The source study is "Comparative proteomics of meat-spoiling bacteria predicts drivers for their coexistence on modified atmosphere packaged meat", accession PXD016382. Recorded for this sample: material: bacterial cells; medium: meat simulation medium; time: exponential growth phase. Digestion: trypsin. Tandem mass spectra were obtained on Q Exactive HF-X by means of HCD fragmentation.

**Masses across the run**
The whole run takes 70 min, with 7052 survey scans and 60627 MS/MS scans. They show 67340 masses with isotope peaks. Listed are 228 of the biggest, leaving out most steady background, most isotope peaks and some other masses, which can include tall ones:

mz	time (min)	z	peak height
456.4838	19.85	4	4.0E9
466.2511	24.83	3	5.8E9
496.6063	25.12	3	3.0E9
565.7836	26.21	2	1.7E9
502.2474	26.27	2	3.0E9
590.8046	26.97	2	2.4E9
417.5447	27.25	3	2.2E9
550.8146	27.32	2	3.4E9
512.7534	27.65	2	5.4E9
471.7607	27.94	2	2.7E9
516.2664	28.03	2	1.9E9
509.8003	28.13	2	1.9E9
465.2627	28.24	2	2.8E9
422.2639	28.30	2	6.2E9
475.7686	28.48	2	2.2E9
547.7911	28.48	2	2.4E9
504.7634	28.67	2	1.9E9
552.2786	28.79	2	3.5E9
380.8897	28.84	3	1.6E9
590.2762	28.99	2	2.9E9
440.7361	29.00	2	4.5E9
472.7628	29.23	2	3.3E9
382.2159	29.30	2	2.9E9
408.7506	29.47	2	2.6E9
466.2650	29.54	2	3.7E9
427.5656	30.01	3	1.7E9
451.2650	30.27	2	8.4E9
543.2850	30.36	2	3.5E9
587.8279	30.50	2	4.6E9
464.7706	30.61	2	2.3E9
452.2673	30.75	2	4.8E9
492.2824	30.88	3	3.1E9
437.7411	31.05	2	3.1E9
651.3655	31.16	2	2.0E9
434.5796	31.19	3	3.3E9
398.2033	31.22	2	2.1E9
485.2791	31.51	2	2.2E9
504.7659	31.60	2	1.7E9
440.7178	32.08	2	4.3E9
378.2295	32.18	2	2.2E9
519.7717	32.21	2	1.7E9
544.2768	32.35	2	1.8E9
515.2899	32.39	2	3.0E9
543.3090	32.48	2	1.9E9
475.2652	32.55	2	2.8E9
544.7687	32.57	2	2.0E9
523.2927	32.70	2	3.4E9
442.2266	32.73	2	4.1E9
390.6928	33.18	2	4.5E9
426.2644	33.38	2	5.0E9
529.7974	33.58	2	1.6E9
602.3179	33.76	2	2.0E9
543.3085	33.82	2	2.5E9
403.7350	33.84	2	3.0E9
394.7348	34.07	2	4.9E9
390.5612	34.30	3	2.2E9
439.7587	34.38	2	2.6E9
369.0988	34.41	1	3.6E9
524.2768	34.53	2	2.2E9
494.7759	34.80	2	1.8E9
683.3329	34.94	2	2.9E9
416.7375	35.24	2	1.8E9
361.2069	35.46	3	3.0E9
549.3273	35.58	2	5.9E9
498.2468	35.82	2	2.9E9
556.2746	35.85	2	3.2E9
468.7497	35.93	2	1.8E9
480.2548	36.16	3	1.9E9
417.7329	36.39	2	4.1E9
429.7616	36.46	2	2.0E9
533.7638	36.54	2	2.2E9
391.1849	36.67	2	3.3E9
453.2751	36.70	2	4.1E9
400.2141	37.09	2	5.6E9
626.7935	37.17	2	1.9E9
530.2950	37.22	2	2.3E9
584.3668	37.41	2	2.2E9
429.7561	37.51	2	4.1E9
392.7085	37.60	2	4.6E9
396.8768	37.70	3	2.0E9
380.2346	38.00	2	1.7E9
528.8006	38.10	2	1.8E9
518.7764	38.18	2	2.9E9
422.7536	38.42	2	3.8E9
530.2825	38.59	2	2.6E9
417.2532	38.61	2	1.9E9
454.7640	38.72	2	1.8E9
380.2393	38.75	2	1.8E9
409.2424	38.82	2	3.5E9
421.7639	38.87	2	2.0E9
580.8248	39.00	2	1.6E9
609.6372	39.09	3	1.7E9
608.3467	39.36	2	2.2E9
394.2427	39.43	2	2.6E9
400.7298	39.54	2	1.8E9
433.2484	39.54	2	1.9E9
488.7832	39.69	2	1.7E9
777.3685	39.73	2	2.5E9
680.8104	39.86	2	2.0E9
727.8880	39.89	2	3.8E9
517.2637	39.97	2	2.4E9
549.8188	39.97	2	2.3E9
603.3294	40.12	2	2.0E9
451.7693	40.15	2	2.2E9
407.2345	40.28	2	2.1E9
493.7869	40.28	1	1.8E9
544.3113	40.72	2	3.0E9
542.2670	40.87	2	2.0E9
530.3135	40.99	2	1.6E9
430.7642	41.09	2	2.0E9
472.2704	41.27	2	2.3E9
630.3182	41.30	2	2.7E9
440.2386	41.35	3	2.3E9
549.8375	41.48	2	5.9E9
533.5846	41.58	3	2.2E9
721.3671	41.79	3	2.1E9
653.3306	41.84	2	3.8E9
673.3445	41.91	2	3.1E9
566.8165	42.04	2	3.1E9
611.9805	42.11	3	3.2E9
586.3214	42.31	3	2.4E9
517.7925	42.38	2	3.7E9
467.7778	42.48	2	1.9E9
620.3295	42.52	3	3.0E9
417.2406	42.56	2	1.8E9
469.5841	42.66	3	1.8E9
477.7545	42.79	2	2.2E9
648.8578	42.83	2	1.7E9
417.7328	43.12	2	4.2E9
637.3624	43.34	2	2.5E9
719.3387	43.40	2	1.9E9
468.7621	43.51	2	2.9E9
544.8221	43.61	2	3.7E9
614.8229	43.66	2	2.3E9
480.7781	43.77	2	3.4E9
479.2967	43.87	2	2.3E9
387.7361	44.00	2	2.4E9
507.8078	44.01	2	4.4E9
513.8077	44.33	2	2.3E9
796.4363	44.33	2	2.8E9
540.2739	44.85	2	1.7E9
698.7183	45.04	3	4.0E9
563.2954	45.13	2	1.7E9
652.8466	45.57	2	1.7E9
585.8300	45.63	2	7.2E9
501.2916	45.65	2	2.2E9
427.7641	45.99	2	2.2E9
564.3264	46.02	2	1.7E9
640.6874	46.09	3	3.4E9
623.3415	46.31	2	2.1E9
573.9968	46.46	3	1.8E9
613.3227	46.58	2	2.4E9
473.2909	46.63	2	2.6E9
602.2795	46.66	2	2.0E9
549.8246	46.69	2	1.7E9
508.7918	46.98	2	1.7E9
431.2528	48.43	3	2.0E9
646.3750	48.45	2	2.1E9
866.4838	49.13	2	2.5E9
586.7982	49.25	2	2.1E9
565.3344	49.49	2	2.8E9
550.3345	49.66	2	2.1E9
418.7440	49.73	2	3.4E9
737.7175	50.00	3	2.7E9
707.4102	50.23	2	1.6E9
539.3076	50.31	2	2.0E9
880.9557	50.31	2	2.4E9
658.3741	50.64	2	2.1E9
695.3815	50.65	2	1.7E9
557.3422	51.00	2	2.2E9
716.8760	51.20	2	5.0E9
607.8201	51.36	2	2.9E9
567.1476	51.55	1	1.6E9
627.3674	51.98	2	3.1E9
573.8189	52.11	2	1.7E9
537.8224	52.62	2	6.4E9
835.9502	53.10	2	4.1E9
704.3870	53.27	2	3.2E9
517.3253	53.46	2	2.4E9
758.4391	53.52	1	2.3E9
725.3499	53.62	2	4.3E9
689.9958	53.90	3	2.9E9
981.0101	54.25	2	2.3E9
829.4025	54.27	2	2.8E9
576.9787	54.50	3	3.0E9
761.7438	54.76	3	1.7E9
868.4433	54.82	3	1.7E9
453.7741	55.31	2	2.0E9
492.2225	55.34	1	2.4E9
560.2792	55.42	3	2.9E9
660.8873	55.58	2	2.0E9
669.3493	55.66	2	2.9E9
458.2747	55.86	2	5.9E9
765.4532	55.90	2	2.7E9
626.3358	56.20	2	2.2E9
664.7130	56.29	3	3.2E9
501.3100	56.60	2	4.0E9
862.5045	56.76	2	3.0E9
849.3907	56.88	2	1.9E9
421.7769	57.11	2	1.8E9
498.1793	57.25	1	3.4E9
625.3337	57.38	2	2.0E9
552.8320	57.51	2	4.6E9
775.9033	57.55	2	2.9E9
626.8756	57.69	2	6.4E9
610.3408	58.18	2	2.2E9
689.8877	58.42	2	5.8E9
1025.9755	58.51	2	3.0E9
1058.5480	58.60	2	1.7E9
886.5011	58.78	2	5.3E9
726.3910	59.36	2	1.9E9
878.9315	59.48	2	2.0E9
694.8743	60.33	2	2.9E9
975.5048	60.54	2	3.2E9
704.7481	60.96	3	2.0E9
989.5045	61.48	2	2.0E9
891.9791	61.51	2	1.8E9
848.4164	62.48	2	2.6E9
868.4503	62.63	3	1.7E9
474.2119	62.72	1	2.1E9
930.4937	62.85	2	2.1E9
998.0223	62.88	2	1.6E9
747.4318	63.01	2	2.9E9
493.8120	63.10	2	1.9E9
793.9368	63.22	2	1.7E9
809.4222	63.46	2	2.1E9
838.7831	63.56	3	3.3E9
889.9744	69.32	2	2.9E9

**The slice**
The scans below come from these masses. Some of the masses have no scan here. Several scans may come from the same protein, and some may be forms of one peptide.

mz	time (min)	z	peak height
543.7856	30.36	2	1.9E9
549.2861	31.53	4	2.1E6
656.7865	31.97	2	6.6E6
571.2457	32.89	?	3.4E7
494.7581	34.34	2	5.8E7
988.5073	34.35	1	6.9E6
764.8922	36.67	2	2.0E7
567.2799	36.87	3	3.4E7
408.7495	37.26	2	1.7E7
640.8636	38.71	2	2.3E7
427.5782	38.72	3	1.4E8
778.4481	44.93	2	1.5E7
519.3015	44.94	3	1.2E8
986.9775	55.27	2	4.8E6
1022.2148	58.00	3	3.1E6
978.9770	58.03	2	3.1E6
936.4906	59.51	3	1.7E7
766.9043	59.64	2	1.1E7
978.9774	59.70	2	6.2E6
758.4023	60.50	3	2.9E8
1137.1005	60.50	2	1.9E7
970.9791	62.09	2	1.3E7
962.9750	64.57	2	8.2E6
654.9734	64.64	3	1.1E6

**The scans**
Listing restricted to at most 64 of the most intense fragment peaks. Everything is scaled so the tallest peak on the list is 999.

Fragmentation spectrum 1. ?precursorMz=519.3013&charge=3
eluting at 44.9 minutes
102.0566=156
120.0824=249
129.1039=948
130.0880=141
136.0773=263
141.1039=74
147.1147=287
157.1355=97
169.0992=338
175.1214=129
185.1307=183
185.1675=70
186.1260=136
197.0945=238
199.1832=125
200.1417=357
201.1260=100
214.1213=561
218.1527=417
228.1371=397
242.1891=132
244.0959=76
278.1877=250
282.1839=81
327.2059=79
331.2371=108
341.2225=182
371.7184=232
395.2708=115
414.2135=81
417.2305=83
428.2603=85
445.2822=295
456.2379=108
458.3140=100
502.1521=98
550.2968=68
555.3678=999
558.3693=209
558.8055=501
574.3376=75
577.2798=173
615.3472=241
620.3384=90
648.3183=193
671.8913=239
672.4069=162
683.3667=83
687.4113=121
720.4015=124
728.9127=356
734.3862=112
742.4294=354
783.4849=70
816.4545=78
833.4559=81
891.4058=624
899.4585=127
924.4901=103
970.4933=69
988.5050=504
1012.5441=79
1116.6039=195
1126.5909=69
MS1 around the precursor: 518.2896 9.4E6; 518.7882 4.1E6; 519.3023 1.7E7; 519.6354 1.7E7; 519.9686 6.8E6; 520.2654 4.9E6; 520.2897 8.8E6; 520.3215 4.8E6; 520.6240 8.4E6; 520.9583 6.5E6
Ions assigned: 147.11: y1 +K; 218.15: y2 +A; 331.24: y3 +I; 445.28: y4 +N; 558.37: y5 +I; 687.41: y6 +E; 816.45: y7 +E; 988.51: y9 +GD; 1116.60: y10 +K; 558.81: y10++; 615.35: y11++ +L; 671.89: y12++ +L; 728.91: y13++ +N; 214.12: b2 +VN; 327.21: b3 +L; 129.10: y1-H2O; 130.09: y1-NH3; 200.14: y2-H2O; 201.13: y2-NH3; 428.26: y4-NH3; 970.49: y9-H2O; 550.30: y10-NH3++; 720.40: y13-NH3++; 197.09: b2-NH3; 186.13: a2; 341.22: internal NLL; 102.06: immonium E
Peptide call: VNLLKGDEEINIAK
Conf.: 0.99
From: RNA polymerase sigma factor SigA (rpoD, A0AB35G0F0)
Another precursor seems to contribute: RQEYAQDIPAVLR [z=3] - 175.12: y1; 414.21: b3; 458.31: y4; 555.37: y5; 577.28: b4; 648.32: b5; 783.48: y7; 891.41: b7

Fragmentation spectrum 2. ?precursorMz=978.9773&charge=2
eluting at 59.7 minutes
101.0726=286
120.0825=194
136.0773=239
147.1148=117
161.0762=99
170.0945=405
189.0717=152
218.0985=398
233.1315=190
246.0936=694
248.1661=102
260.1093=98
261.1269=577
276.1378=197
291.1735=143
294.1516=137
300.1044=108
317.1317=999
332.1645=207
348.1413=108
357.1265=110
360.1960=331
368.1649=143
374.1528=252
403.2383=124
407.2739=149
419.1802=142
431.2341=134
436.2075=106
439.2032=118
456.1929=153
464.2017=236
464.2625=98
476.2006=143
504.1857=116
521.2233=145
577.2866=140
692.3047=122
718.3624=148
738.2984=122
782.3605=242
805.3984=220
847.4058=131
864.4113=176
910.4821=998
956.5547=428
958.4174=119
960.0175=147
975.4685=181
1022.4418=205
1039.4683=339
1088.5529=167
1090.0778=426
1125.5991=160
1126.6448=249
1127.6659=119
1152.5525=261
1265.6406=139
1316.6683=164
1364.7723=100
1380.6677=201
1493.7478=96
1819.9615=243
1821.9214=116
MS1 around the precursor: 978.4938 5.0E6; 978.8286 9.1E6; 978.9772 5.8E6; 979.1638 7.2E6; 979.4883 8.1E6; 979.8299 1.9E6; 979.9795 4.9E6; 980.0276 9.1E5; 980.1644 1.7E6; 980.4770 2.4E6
Ions assigned: 147.11: y1 +K; 294.15: y2 +M[+15.9949]; 464.26: y4 +GL; 782.36: y7 +GNM[+15.9949]; 1039.47: y9 +QE; 1152.55: y10 +I; 1265.64: y11 +L; 1380.67: y12 +D; 1493.75: y13 +L; 189.07: b2 +GM; 317.13: b3 +Q; 464.20: b4 +F; 577.29: b5 +L; 805.40: b7 +DL; 718.36: y7-CH4SO; 847.41: y8-CH4SO; 975.47: y9-CH4SO; 1022.44: y9-NH3; 1088.55: y10-CH4SO; 1316.67: y12-CH4SO; 300.10: b3-NH3; 161.08: a2; 436.21: a4; 101.07: immonium Q; 120.08: immonium F
Peptide call: GMQFLDLIQEGNM[+15.9949]GLM[+15.9949]K
Conf.: 0.99
From: RNA polymerase sigma factor SigA (rpoD, A0AB35G0F0)

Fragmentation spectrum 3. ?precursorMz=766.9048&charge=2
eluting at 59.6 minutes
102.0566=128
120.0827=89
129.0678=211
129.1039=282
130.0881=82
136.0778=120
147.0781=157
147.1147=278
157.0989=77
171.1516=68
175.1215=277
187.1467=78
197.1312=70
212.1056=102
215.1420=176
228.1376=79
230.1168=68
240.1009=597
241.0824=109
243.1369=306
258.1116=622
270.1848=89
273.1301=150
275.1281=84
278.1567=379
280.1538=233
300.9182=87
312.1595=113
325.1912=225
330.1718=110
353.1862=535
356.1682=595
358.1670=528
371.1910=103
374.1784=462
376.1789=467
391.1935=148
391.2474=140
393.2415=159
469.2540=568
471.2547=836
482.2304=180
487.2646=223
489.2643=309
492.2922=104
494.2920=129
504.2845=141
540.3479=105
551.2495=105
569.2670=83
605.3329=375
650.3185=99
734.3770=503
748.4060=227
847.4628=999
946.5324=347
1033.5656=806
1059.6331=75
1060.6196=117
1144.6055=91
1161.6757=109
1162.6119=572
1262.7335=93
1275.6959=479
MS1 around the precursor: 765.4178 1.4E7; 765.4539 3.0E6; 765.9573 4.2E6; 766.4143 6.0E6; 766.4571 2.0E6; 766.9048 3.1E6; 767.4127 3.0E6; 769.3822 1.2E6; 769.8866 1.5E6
Ions assigned: 175.12: y1 +R; 504.28: y4 +LTD; 605.33: y5 +T; 734.38: y6 +E; 847.46: y7 +L; 946.53: y8 +V; 1033.57: y9 +S; 1162.61: y10 +E; 1275.70: y11 +L; 258.11: b2 +EQ; 1144.61: y10-H2O; 240.10: b2-H2O; 241.08: b2-NH3; 353.19: b3-H2O; 482.23: b4-H2O; 569.27: b5-H2O; 102.06: a1; 230.12: a2; 187.15: internal TL-CO; 197.13: internal TL-H2O; 215.14: internal TL; 243.14: internal LE; 312.16: internal LES-H2O; 330.17: internal LES
Peptide call: EQLESVLETLTDR
Conf.: 0.99
From: RNA polymerase sigma factor SigA (rpoD, A0AB35G0F0)

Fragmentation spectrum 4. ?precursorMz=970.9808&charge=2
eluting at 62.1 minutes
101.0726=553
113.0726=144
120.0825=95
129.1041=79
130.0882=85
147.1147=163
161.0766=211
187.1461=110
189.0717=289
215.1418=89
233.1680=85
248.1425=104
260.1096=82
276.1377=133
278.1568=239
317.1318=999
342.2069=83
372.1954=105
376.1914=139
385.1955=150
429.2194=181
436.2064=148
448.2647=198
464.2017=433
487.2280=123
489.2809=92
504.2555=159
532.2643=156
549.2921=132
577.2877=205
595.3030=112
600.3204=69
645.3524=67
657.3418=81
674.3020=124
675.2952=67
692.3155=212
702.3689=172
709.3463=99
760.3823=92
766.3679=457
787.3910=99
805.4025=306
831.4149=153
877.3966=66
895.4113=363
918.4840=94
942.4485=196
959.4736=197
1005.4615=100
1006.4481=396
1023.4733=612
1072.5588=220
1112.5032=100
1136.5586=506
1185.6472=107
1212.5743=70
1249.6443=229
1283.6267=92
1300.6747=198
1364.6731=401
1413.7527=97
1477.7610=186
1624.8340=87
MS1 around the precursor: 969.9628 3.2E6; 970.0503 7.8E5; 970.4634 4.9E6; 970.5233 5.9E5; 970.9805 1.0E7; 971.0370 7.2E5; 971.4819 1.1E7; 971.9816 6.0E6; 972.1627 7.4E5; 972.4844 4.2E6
Relative to scan 2, this peptide measures about 15.99 Da lighter. Shared peaks include scan 2's b2, b3, b4, b5, b7 and y1. Shifted by that mass: that scan's y2 to 278.16, y4 to 448.26, y7 to 766.37, y9 to 1023.47, y10 to 1136.56.
Ions assigned: 147.11: y1 +K; 278.16: y2 +M; 448.26: y4 +GL; 595.30: y5 +M[+15.9949]; 709.35: y6 +N; 766.37: y7 +G; 895.41: y8 +E; 1023.47: y9 +Q; 1136.56: y10 +I; 1249.64: y11 +L; 1364.67: y12 +D; 1477.76: y13 +L; 1624.83: y14 +F; 189.07: b2 +GM; 317.13: b3 +Q; 464.20: b4 +F; 577.29: b5 +L; 692.32: b6 +D; 805.40: b7 +L; 918.48: b8 +I; 129.10: y1-H2O; 130.09: y1-NH3; 702.37: y7-CH4SO; 831.41: y8-CH4SO; 877.40: y8-H2O; 959.47: y9-CH4SO; 1005.46: y9-H2O; 1006.45: y9-NH3; 1072.56: y10-CH4SO; 1185.65: y11-CH4SO; 1300.67: y12-CH4SO; 1413.75: y13-CH4SO; 674.30: b6-H2O; 675.30: b6-NH3; 787.39: b7-H2O; 161.08: a2; 436.21: a4; 549.29: a5; 248.14: internal QF-CO; 260.11: internal MQ; 276.14: internal QF; 342.21: internal LDL; 376.19: internal FLD; 489.28: internal FLDL; 504.26: internal QFLD; 101.07: immonium Q; 120.08: immonium F
Peptide call: GMQFLDLIQEGNM[+15.9949]GLMK
Conf.: 0.99
From: RNA polymerase sigma factor SigA (rpoD, A0AB35G0F0)

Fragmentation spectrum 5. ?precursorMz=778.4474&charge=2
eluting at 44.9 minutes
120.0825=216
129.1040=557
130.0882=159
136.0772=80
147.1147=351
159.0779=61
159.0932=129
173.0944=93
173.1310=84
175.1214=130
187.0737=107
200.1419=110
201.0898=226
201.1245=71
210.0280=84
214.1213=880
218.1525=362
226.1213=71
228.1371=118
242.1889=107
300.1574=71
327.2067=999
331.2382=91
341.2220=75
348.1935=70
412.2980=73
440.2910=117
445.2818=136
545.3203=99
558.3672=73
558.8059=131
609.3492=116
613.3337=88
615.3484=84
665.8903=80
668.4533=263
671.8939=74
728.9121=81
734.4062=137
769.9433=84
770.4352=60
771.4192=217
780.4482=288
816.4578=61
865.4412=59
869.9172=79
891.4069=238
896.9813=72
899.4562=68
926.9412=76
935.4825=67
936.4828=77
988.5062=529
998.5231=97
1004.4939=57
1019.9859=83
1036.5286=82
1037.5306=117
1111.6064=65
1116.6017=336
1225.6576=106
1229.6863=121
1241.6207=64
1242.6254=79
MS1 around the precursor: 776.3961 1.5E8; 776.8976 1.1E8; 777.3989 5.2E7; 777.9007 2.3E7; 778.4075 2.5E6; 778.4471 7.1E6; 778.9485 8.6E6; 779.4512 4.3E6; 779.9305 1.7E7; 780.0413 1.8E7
Same neutral mass as scan 1, in a different charge state and at about the same time. The peaks in common include that scan's y5, y7, y9, y10, y10++, y11++, y12++ and y13++.
Ions assigned: 147.11: y1 +K; 218.15: y2 +A; 331.24: y3 +I; 445.28: y4 +N; 558.37: y5 +I; 816.46: y7 +EE; 988.51: y9 +GD; 1116.60: y10 +K; 558.81: y10++; 1229.69: y11 +L; 615.35: y11++; 671.89: y12++ +L; 728.91: y13++ +N; 214.12: b2 +VN; 327.21: b3 +L; 440.29: b4 +L; 998.52: b9; 1111.61: b10 +I; 1225.66: b11 +N; 613.33: b11++; 129.10: y1-H2O; 130.09: y1-NH3; 200.14: y2-H2O; 201.12: y2-NH3; 412.30: a4; 228.14: internal NL; 242.19: internal LK; 341.22: internal NLL
Peptide call: VNLLKGDEEINIAK
Conf.: 0.99
From: RNA polymerase sigma factor SigA (rpoD, A0AB35G0F0)

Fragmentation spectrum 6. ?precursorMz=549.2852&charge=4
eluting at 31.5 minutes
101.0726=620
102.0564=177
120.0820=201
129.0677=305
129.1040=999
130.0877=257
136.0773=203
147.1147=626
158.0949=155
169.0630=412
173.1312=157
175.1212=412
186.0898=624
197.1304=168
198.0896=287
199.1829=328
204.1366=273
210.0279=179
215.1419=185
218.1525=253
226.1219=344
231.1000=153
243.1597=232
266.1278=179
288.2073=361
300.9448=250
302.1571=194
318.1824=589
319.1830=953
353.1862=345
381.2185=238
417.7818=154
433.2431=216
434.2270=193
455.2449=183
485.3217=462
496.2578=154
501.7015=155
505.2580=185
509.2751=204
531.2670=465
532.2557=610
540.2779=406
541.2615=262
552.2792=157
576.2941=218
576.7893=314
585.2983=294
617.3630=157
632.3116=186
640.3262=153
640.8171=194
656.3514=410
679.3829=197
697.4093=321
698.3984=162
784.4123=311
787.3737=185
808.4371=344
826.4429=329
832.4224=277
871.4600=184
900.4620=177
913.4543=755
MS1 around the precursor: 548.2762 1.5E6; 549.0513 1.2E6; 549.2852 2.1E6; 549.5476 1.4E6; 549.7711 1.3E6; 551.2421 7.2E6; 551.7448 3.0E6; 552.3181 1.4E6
Ions assigned: 147.11: y1 +K; 243.16: y5++; 226.12: b4++; 576.79: b10++; 640.82: b11++ +Q; 129.10: y1-H2O; 130.09: y1-NH3; 826.44: y8-NH3; 632.31: b11-NH3++; 198.09: a2; 101.07: immonium Q; 102.06: immonium E
Peptide call: [-17.0265]-QNKPSKEELDQAQETPAGIK
Conf.: 0.90
From: RNA polymerase sigma factor SigA (rpoD, A0AB35G0F0)
Another precursor seems to contribute: GQEQFQYAK [z=2] - 186.09: b2; 218.15: y2; 381.22: y3; 509.28: y4; 656.35: y5; 784.41: y6; 913.45: y7

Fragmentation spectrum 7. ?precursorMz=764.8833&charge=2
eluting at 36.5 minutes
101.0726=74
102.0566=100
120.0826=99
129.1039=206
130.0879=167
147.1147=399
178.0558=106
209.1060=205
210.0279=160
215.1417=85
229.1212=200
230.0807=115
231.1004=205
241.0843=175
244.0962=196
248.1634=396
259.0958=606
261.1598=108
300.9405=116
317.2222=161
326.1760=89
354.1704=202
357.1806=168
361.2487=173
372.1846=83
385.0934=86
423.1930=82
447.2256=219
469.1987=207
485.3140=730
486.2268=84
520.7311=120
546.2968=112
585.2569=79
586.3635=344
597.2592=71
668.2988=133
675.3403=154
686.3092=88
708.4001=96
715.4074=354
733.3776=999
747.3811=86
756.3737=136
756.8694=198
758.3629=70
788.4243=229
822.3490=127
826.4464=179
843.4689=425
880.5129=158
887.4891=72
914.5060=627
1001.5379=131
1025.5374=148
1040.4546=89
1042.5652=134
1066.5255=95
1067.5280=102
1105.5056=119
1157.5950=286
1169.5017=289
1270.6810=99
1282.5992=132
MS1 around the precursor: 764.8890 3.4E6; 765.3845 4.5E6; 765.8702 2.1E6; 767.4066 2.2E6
Ions assigned: 147.11: y1 +K; 317.22: y3 +GI; 485.31: y5 +PA; 586.36: y6 +T; 715.41: y7 +E; 843.47: y8 +Q; 914.51: y9 +A; 1042.57: y10 +Q; 1157.60: y11 +D; 1270.68: y12 +L; 259.10: b2 +EE; 372.18: b3 +L; 686.31: b6 +DQA; 129.10: y1-H2O; 130.09: y1-NH3; 826.45: y8-NH3; 1025.54: y10-NH3; 241.08: b2-H2O; 354.17: b3-H2O; 469.20: b4-H2O; 597.26: b5-H2O; 668.30: b6-H2O; 102.06: a1; 231.10: a2; 756.37: parent-NH3++; 229.12: internal LD; 244.10: internal DQ; 357.18: internal LDQ; 486.23: internal ELDQ; 101.07: immonium Q; 756.87: parent-NH3++ isotope
Peptide call: EELDQAQETPAGIK
Conf.: 0.90
From: RNA polymerase sigma factor SigA (rpoD, A0AB35G0F0)
Another precursor seems to contribute: NDDGQNVIEVGENK [z=2] - 230.08: b2; 261.16: y2; 447.23: y4; 546.30: y5; 675.34: y6; 788.42: y7; 887.49: y8; 1001.54: y9

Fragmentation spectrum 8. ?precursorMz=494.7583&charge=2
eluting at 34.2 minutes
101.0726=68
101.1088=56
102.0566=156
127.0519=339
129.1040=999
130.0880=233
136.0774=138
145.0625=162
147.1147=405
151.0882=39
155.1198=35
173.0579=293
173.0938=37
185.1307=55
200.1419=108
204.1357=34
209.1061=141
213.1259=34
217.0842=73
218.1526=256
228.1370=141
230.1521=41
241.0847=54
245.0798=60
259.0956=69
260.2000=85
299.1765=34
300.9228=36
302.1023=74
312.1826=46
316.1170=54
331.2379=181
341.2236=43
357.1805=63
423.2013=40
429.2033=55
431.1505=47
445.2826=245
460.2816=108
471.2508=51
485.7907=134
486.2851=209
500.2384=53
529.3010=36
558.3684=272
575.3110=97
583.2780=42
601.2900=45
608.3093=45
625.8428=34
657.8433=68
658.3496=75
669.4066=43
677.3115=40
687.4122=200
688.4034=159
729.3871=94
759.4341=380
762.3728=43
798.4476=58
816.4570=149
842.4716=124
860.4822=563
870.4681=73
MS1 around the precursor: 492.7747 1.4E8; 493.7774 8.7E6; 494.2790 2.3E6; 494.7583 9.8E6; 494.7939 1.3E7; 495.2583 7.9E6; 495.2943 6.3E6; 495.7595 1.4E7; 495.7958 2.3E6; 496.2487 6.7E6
Relative to scan 5, the neutral mass is about 567.38 Da lighter. The peaks in common include scan 5's y1, y2, y3, y4, y5 and y7. Shifted by that mass: that scan's b9 to 431.15 (b4 here).
Ions assigned: 147.11: y1 +K; 218.15: y2 +A; 331.24: y3 +I; 445.28: y4 +N; 558.37: y5 +I; 687.41: y6 +E; 816.46: y7 +E; 173.06: b2 +GD; 302.10: b3 +E; 431.15: b4 +E; 129.10: y1-H2O; 130.09: y1-NH3; 200.14: y2-H2O; 669.41: y6-H2O; 798.45: y7-H2O; 145.06: a2; 299.18: internal NIA; 341.22: internal INI; 357.18: internal EIN; 101.11: immonium K; 102.06: immonium E
Peptide call: GDEEINIAK
Conf.: 0.99
From: RNA polymerase sigma factor SigA (rpoD, A0AB35G0F0)
Another precursor seems to contribute: KTALDEALK [z=2] - 230.15: b2; 260.20: y2; 460.28: y4; 529.30: b5; 575.31: y5; 658.35: b6; 729.39: b7; 759.43: y7; 842.47: b8; 860.48: y8

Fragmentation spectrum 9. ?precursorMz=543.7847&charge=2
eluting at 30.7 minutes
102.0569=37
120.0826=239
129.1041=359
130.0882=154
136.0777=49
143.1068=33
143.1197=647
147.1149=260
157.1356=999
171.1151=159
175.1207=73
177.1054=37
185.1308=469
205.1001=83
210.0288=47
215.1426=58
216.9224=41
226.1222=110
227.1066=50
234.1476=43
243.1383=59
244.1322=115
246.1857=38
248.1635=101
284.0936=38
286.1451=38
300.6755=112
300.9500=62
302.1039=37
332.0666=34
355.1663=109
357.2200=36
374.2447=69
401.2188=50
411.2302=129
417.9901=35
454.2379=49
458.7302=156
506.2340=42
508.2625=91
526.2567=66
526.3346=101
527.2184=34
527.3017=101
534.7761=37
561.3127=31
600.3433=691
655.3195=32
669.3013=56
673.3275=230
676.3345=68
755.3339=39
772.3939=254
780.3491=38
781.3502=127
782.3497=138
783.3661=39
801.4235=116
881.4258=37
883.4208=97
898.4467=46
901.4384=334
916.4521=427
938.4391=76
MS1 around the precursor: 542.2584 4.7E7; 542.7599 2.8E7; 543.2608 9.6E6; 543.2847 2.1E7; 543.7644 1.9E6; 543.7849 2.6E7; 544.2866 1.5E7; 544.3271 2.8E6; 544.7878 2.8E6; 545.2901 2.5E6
Ions assigned: 147.11: y1 +K; 248.16: y2 +T; 411.23: y3 +Y; 526.26: y4 +D; 673.33: y5 +F; 801.42: y6 +K; 401.22: y6++; 916.45: y7 +D; 458.73: y7++; 508.26: y8++ +V; 171.12: b2 +AV; 286.15: b3 +D; 561.31: b5 +KF; 676.33: b6 +D; 129.10: y1-H2O; 130.09: y1-NH3; 655.32: y5-H2O; 898.45: y7-H2O; 143.12: a2; 534.78: parent-H2O++; 506.23: internal DKFD; 527.22: internal FDYT; 120.08: immonium F; 136.08: immonium Y
Peptide call: AVDKFDYTK
Conf.: 0.99
From: RNA polymerase sigma factor SigA (rpoD, A0AB35G0F0)
Another precursor seems to contribute: ALEGDPEQVK [z=2] - 185.13: b2; 246.19: y2; 374.24: y3; 600.34: y5; 772.39: y7; 901.44: y8

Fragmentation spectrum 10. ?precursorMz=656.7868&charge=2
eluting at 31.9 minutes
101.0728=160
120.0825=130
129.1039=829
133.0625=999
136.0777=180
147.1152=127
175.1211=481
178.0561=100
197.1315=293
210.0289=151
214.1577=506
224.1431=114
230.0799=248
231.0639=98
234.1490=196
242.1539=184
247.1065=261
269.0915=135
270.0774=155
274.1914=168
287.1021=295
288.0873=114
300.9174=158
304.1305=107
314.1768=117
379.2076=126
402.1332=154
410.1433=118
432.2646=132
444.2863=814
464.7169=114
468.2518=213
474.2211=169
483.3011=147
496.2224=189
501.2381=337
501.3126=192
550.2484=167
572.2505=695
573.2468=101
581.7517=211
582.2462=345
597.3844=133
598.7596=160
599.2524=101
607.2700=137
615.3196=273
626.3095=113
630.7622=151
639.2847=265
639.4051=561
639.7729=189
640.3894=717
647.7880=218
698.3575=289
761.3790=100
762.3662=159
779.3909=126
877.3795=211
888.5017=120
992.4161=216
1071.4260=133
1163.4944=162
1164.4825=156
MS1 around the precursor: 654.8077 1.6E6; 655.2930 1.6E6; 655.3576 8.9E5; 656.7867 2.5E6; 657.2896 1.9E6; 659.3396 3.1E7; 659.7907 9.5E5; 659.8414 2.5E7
Ions assigned: 133.06: y1 +N; 247.11: y2 +N; 304.13: y3 +G; 1071.43: y9; 242.15: b2 +QL; 779.39: b6; 230.08: y2-NH3; 287.10: y3-NH3; 402.13: y4-NH3; 224.14: b2-H2O; 468.25: b4-NH3; 615.32: b5-NH3; 761.38: b6-H2O; 762.37: b6-NH3; 877.38: b7-NH3; 992.42: b8-NH3; 496.22: b8-H2O++; 1163.49: b10-NH3; 581.75: b10-H2O++; 582.25: b10-NH3++; 101.07: a1; 214.16: a2; 647.79: parent-H2O++; 288.09: internal DDG; 410.14: internal DFM[+15.9949]; 120.08: immonium F
Peptide call: QLKDFM[+15.9949]DDGNN
Conf.: 0.99
From: RNA polymerase sigma factor SigA (rpoD, A0AB35G0F0)

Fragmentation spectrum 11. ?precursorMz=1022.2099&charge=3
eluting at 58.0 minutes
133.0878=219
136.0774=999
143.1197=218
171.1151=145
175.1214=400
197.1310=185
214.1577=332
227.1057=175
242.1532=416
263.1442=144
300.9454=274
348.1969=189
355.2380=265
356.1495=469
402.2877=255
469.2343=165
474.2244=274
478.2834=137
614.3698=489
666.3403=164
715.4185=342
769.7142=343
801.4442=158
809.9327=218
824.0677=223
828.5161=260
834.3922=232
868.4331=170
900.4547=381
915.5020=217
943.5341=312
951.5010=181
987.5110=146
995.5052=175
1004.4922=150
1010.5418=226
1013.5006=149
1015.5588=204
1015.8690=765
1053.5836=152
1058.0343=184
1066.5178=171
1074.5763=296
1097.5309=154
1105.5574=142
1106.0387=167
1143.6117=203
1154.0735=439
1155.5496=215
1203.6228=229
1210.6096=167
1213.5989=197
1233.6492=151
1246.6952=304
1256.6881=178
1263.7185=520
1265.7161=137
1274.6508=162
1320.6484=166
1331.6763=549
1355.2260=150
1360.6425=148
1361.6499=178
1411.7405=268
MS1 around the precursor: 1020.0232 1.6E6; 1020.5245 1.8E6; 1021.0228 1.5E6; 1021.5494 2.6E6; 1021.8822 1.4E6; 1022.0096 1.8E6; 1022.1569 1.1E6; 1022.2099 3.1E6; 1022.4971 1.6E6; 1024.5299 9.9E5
Ions assigned: 175.12: y1 +R; 402.29: y3 +KV; 614.37: y5 +PD; 715.42: y6 +T; 943.53: y8 +DL; 1074.58: y9 +M; 1203.62: y10 +E; 1274.65: y11 +A; 1331.68: y12 +G; 666.34: y12++; 900.45: y16++; 242.15: b2 +QL; 355.24: b3 +L; 1053.58: b9; 1263.72: b11 +PL; 809.93: b14++ +PEE; 1246.70: b11-NH3; 214.16: a2; 1015.87: parent-NH3+++; 356.15: internal PEE; 469.23: internal LPEE
Peptide call: QLLQDLGREPLPEEIGAEMDLTPDKVR isolated at M+2
Conf.: 0.99
From: RNA polymerase sigma factor SigA (rpoD, A0AB35G0F0)

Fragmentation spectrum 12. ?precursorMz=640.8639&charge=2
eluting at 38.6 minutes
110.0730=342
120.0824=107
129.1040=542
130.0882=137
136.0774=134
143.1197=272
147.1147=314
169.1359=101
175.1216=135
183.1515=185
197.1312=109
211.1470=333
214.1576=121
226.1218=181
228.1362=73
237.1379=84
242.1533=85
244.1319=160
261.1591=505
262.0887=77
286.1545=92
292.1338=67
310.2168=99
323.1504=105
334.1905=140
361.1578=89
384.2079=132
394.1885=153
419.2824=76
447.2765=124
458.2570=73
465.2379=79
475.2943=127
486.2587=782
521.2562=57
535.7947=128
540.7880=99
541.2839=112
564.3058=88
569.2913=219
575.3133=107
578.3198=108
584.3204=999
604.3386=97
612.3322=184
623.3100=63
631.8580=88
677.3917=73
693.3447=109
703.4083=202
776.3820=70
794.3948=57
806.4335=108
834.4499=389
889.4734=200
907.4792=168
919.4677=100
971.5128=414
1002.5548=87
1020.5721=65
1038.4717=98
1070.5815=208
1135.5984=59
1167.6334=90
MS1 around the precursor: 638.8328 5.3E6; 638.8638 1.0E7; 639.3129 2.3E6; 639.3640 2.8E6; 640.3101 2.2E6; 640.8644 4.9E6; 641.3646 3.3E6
Ions assigned: 147.11: y1 +K; 261.16: y2 +N; 475.29: y4 +TI; 604.34: y5 +E; 703.41: y6 +V; 834.45: y7 +M; 971.51: y8 +H; 486.26: y8++; 1070.58: y9 +V; 535.79: y9++; 1167.63: y10 +P; 584.32: y10++; 211.15: b2 +IP; 310.22: b3 +V; 447.28: b4 +H; 578.32: b5 +M; 677.39: b6 +V; 806.43: b7 +E; 907.48: b8 +T; 1020.57: b9 +I; 129.10: y1-H2O; 130.09: y1-NH3; 244.13: y2-NH3; 575.31: y10-H2O++; 889.47: b8-H2O; 1002.55: b9-H2O; 183.15: a2; 419.28: a4; 631.86: parent-H2O++; 169.14: internal PV-CO; 197.13: internal PV; 228.14: internal IN; 237.14: internal VH; 334.19: internal PVH; 465.24: internal PVHM; 564.31: internal PVHMV; 693.34: internal PVHMVE; 110.07: immonium H
Peptide call: IPVHMVETINK
Conf.: 0.99
From: RNA polymerase sigma factor SigA (rpoD, A0AB35G0F0)

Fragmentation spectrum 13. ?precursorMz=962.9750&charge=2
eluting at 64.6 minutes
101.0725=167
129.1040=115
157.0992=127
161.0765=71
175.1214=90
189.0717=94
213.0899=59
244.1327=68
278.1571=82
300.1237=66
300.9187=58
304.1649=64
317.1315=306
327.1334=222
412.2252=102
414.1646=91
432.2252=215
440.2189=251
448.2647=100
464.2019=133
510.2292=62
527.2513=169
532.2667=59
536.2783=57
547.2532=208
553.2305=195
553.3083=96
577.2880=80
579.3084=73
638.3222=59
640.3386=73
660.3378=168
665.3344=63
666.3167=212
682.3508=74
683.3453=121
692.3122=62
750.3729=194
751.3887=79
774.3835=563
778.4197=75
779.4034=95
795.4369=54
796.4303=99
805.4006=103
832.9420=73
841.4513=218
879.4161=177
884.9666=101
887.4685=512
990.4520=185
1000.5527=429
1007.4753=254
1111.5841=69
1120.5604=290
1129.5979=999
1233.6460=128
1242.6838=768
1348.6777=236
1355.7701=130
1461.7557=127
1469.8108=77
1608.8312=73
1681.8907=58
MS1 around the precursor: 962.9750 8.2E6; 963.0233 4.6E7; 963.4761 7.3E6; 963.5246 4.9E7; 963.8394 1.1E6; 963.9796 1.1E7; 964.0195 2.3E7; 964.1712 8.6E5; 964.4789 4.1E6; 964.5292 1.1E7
Compared with scan 4, this peptide measures about 16.01 Da lighter. Recurring here: scan 4's b2, b3, b4, b5, b6, b7, y2 and y4. Shifted by that mass: scan 4's y7 to 750.37, y8 to 879.42, y9 to 1007.48, y10 to 1120.56, y11 to 1233.65.
Ions assigned: 278.16: y2 +MK; 448.26: y4 +GL; 579.31: y5 +M; 750.37: y7 +GN; 879.42: y8 +E; 1007.48: y9 +Q; 1120.56: y10 +I; 1233.65: y11 +L; 1348.68: y12 +D; 1461.76: y13 +L; 1608.83: y14 +F; 189.07: b2 +GM; 317.13: b3 +Q; 464.20: b4 +F; 577.29: b5 +L; 692.31: b6 +D; 805.40: b7 +L; 129.10: y1-H2O; 990.45: y9-NH3; 161.08: a2; 101.07: immonium Q
Peptide call: GMQFLDLIQEGNMGLMK
Conf.: 0.90
From: RNA polymerase sigma factor SigA (rpoD, A0AB35G0F0)
Another precursor seems to contribute: GVSPDNLIELLNLDQER [z=2] - 157.10: b2; 175.12: y1; 244.13: b3; 304.16: y2; 432.23: y3; 547.25: y4; 660.34: y5; 683.35: b7; 774.38: y6; 796.43: b8; 887.47: y7; 1000.55: y8; 1129.60: y9; 1242.68: y10; 1355.77: y11; 1469.81: y12; 1681.89: y14

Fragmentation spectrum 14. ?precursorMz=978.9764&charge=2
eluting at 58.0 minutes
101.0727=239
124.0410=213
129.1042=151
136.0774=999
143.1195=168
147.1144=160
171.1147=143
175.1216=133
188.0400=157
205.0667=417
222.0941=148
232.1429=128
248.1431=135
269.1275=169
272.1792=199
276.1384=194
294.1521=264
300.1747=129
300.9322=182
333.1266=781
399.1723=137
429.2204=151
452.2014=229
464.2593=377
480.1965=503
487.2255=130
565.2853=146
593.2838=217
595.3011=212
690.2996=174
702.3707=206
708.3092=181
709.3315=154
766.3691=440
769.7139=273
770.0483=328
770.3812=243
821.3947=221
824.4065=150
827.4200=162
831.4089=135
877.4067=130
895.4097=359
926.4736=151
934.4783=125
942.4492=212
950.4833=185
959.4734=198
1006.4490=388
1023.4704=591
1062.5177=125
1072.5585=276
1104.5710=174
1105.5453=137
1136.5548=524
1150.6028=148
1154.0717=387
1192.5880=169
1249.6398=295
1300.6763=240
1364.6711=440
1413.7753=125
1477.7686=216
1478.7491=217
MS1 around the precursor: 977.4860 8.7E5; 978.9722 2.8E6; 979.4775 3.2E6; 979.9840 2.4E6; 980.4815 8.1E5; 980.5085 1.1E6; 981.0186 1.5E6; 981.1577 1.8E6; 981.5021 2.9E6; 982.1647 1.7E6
The same precursor as scan 2, but 2 min earlier. A modification may sit on another residue here, which would move the fragments between the two sites. The peaks in common include scan 2's y1, y2 and y4.
Ions assigned: 147.11: y1 +K; 294.15: y2 +M[+15.9949]; 464.26: y4 +GL; 595.30: y5 +M; 766.37: y7 +GN; 895.41: y8 +E; 1023.47: y9 +Q; 1136.55: y10 +I; 1249.64: y11 +L; 1364.67: y12 +D; 205.07: b2 +GM[+15.9949]; 333.13: b3 +Q; 480.20: b4 +F; 593.28: b5 +L; 708.31: b6 +D; 821.39: b7 +L; 934.48: b8 +I; 129.10: y1-H2O; 276.14: y2-H2O; 702.37: y7-CH4SO; 831.41: y8-CH4SO; 877.41: y8-H2O; 959.47: y9-CH4SO; 1006.45: y9-NH3; 1072.56: y10-CH4SO; 1300.68: y12-CH4SO; 269.13: b3-CH4SO; 690.30: b6-H2O; 452.20: a4; 565.29: a5; 143.12: internal GL-CO; 171.11: internal GL; 101.07: immonium Q
Peptide call: GM[+15.9949]QFLDLIQEGNMGLM[+15.9949]K
Conf.: 0.99
From: RNA polymerase sigma factor SigA (rpoD, A0AB35G0F0)

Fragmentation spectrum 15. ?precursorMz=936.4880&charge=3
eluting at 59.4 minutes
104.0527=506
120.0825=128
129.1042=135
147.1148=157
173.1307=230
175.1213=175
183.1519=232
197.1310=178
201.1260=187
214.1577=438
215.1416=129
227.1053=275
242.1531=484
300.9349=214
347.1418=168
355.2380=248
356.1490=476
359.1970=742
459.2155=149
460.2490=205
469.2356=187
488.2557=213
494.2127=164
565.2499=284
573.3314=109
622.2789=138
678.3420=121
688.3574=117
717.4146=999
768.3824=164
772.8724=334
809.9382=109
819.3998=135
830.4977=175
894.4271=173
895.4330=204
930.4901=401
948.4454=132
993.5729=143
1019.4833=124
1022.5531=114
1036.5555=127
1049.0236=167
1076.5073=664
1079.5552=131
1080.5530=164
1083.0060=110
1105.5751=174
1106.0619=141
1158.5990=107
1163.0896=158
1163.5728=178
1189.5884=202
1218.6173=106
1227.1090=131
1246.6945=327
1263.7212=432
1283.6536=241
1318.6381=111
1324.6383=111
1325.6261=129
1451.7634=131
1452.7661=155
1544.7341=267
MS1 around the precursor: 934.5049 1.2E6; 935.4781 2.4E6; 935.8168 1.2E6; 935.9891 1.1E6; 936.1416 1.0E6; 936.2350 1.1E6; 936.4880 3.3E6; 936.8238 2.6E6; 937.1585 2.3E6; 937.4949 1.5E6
Ions assigned: 147.11: y1 +K; 359.20: y3 +PD; 460.25: y4 +T; 573.33: y5 +L; 688.36: y6 +D; 819.40: y7 +M; 948.45: y8 +E; 1019.48: y9 +A; 1076.51: y10 +G; 1189.59: y11 +I; 1318.64: y12 +E; 1544.73: y14 +PE; 772.87: y14++; 1049.02: y19++; 1105.58: y20++ +L; 1163.09: y21++ +D; 1227.11: y22++ +Q; 1283.65: y23++ +L; 242.15: b2 +QL; 355.24: b3 +L; 1263.72: b11; 809.94: b14++ +PEE; 129.10: y1-H2O; 1036.56: b9-NH3; 1246.69: b11-NH3; 214.16: a2; 197.13: internal LT-H2O; 215.14: internal LT; 227.11: internal EP; 356.15: internal PEE; 469.24: internal LPEE; 104.05: immonium M
Peptide call: QLLQDLGREPLPEEIGAEMDLTPDK
Conf.: 0.99
From: RNA polymerase sigma factor SigA (rpoD, A0AB35G0F0)

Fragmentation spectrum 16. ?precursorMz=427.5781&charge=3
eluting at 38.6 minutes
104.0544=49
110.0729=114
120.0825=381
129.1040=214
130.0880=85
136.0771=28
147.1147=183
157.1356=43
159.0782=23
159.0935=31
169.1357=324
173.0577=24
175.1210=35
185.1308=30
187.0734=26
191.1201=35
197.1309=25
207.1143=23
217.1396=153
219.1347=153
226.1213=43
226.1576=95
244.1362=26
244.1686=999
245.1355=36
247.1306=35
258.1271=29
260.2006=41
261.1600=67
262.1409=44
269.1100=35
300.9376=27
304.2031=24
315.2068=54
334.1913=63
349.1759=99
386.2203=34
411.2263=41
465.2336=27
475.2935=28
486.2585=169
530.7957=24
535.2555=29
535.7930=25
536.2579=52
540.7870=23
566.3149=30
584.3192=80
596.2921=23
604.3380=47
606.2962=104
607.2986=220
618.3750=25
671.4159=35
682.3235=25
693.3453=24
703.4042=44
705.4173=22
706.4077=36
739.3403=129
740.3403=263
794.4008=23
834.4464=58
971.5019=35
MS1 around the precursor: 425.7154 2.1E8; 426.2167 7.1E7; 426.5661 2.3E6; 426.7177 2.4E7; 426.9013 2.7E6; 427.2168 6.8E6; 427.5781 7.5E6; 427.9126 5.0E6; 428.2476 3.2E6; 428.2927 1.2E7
Same neutral mass as scan 12, at another charge and at about the same time. The peaks in common include scan 12's y4, y5, y6, y7, y8, y8++, y9++ and y10++.
Ions assigned: 147.11: y1 +K; 261.16: y2 +N; 475.29: y4 +TI; 604.34: y5 +E; 703.40: y6 +V; 834.45: y7 +M; 971.50: y8 +H; 486.26: y8++; 535.79: y9++ +V; 584.32: y10++ +P; 129.10: y1-H2O; 130.09: y1-NH3; 104.05: immonium M; 110.07: immonium H
Peptide call: IPVHMVETINK
Conf.: 0.99
From: RNA polymerase sigma factor SigA (rpoD, A0AB35G0F0)

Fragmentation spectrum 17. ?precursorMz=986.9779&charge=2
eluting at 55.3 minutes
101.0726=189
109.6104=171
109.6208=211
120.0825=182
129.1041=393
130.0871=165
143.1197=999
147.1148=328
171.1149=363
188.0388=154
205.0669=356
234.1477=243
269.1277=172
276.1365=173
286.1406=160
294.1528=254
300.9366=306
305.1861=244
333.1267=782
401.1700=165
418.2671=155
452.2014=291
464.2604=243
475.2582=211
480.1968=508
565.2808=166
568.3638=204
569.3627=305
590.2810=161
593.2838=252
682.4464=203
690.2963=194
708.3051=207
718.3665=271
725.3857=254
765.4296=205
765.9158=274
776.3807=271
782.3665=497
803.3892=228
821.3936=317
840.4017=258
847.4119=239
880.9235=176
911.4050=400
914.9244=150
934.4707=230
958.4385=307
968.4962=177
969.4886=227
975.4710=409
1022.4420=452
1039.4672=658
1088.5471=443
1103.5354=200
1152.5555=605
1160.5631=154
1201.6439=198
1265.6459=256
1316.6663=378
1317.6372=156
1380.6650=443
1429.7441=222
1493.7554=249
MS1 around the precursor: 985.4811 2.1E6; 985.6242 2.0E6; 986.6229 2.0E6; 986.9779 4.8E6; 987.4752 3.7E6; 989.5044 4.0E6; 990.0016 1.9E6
Relative to scan 2, the neutral mass is about 16.00 Da heavier. Recurring here: that scan's y1, y7, y9, y10, y11, y12 and y13. Moved by the same mass: scan 2's b2 to 205.07, b3 to 333.13, b4 to 480.20, b5 to 593.28, b7 to 821.39.
Ions assigned: 147.11: y1 +K; 782.37: y7; 911.41: y8 +E; 1039.47: y9 +Q; 1152.56: y10 +I; 1265.65: y11 +L; 1380.67: y12 +D; 1493.76: y13 +L; 205.07: b2 +GM[+15.9949]; 333.13: b3 +Q; 480.20: b4 +F; 593.28: b5 +L; 708.31: b6 +D; 821.39: b7 +L; 934.47: b8 +I; 129.10: y1-H2O; 130.09: y1-NH3; 1022.44: y9-NH3; 269.13: b3-CH4SO; 690.30: b6-H2O; 803.39: b7-H2O; 452.20: a4; 143.12: internal GL-CO; 171.11: internal GL; 276.14: internal QF; 101.07: immonium Q; 120.08: immonium F
Peptide call: GM[+15.9949]QFLDLIQEGNM[+31.9898]GLMK
Conf.: 0.55
Lower-ranked matches: GM[+15.9949]QFLDLIQEGNMGLM[+31.9898]K, 0.35
The site of the modification is ambiguous.
From: RNA polymerase sigma factor SigA (rpoD, A0AB35G0F0)

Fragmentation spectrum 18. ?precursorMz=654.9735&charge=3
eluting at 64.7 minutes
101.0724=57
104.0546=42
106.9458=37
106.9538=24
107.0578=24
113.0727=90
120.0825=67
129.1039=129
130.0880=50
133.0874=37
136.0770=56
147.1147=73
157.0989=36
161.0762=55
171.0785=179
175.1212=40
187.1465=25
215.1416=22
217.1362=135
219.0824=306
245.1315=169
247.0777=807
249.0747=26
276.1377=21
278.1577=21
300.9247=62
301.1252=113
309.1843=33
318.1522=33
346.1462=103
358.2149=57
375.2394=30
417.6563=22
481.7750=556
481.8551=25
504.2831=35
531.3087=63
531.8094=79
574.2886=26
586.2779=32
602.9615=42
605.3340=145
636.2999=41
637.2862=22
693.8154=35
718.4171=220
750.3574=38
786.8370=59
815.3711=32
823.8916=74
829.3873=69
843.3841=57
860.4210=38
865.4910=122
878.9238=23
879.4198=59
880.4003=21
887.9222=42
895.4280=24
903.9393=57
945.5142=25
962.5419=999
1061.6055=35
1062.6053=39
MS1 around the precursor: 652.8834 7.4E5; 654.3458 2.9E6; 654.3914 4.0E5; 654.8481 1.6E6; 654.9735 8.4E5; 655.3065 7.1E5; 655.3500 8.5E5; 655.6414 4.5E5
Ions assigned: 147.11: y1 +K; 278.16: y2 +M; 879.42: y8; 693.82: y12++; 750.36: y13++ +L; 823.89: y14++ +F; 887.92: y15++ +Q; 129.10: y1-H2O; 130.09: y1-NH3; 815.37: y14-NH3++; 878.92: y15-H2O++; 161.08: a2; 101.07: immonium Q; 104.05: immonium M; 120.08: immonium F
Peptide call: GMQFLDLIQEGNMGLMK with a calcium ion in place of two protons (+37.947 Da); the site is not settled
Conf.: 0.40
From: RNA polymerase sigma factor SigA (rpoD, A0AB35G0F0), if the peptide is right

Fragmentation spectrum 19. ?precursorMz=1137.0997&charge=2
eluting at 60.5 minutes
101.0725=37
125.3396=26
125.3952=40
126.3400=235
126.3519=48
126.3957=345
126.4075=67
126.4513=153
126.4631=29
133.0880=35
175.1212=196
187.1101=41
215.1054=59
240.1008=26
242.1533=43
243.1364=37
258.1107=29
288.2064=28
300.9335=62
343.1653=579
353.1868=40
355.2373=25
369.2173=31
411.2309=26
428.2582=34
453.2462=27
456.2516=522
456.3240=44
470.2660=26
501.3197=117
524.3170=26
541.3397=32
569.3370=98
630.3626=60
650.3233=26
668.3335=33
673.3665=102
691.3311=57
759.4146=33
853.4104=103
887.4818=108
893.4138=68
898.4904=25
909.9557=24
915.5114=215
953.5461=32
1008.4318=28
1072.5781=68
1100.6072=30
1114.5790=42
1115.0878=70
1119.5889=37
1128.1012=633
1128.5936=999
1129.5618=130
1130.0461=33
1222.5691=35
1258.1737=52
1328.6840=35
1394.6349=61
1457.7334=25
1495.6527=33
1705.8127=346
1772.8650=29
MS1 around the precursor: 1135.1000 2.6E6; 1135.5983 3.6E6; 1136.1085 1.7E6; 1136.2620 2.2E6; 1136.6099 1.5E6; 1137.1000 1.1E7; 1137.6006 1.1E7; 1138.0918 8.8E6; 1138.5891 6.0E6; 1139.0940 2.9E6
Ions assigned: 175.12: y1 +R; 288.21: y2 +L; 501.32: y4 +NV; 630.36: y5 +E; 759.41: y6 +E; 915.51: y7 +R; 673.37: y11++; 887.48: y15++; 1072.58: y18++ +QLE; 258.11: b2 +EQ; 1772.87: b15; 898.49: y7-NH3; 1328.68: y11-NH3; 1457.73: y12-NH3; 240.10: b2-H2O; 353.19: b3-H2O; 668.33: b6-H2O; 1128.10: parent-H2O++; 1128.59: parent-NH3++; 187.11: internal SV; 242.15: internal QL; 243.14: internal LE; 101.07: immonium Q
Peptide call: EQLESVLETLTDREENVLR
Conf.: 0.99
From: RNA polymerase sigma factor SigA (rpoD, A0AB35G0F0)
Another precursor seems to contribute: DVQLLPLTGDTLDAMGGTEAEK [z=2] - 215.11: b2; 343.17: b3; 456.25: b4; 569.34: b5; 691.33: y7; 893.41: y9; 1222.57: y12; 1394.63: y14; 1705.81: y17

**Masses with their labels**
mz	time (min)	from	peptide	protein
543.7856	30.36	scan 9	AVDKFDYTK	rpoD
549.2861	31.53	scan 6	[-17.0265]-QNKPSKEELDQAQETPAGIK	rpoD
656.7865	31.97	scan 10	QLKDFM[+15.9949]DDGNN	rpoD
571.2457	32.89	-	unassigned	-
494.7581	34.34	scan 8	GDEEINIAK	rpoD
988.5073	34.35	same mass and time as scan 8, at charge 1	GDEEINIAK	rpoD
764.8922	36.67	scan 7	EELDQAQETPAGIK	rpoD
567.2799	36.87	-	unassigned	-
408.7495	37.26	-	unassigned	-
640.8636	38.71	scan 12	IPVHMVETINK	rpoD
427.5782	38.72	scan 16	IPVHMVETINK	rpoD
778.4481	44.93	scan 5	VNLLKGDEEINIAK	rpoD
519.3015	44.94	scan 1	VNLLKGDEEINIAK	rpoD
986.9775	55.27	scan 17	GM[+15.9949]QFLDLIQEGNM[+31.9898]GLMK (site uncertain)	rpoD
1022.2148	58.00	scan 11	QLLQDLGREPLPEEIGAEMDLTPDKVR isolated at M+2	rpoD
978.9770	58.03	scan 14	GM[+15.9949]QFLDLIQEGNMGLM[+15.9949]K	rpoD
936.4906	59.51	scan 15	QLLQDLGREPLPEEIGAEMDLTPDK	rpoD
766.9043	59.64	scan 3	EQLESVLETLTDR	rpoD
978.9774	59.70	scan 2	GMQFLDLIQEGNM[+15.9949]GLM[+15.9949]K	rpoD
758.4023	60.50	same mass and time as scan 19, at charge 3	EQLESVLETLTDREENVLR	rpoD
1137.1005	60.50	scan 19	EQLESVLETLTDREENVLR	rpoD
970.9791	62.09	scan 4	GMQFLDLIQEGNM[+15.9949]GLMK	rpoD
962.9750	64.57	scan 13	GMQFLDLIQEGNMGLMK	rpoD
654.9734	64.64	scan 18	GMQFLDLIQEGNMGLMK with a calcium ion in place of two protons (+37.947 Da) (unlocalised) (only a guess)	rpoD, if the peptide is right

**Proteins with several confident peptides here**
- Scans 1, 2, 3, 4, 5, 6, 7, 8, 9, 10, 11, 12, 13, 14, 15, 16, 17 and 19: 12 peptides of RNA polymerase sigma factor SigA (rpoD, A0AB35G0F0). These scans cover residues 135-154, 169-182, 214-239, 268-278, 285-311, 358-376 and 422-432 of its 432 residues. Scan 18 may belong here too.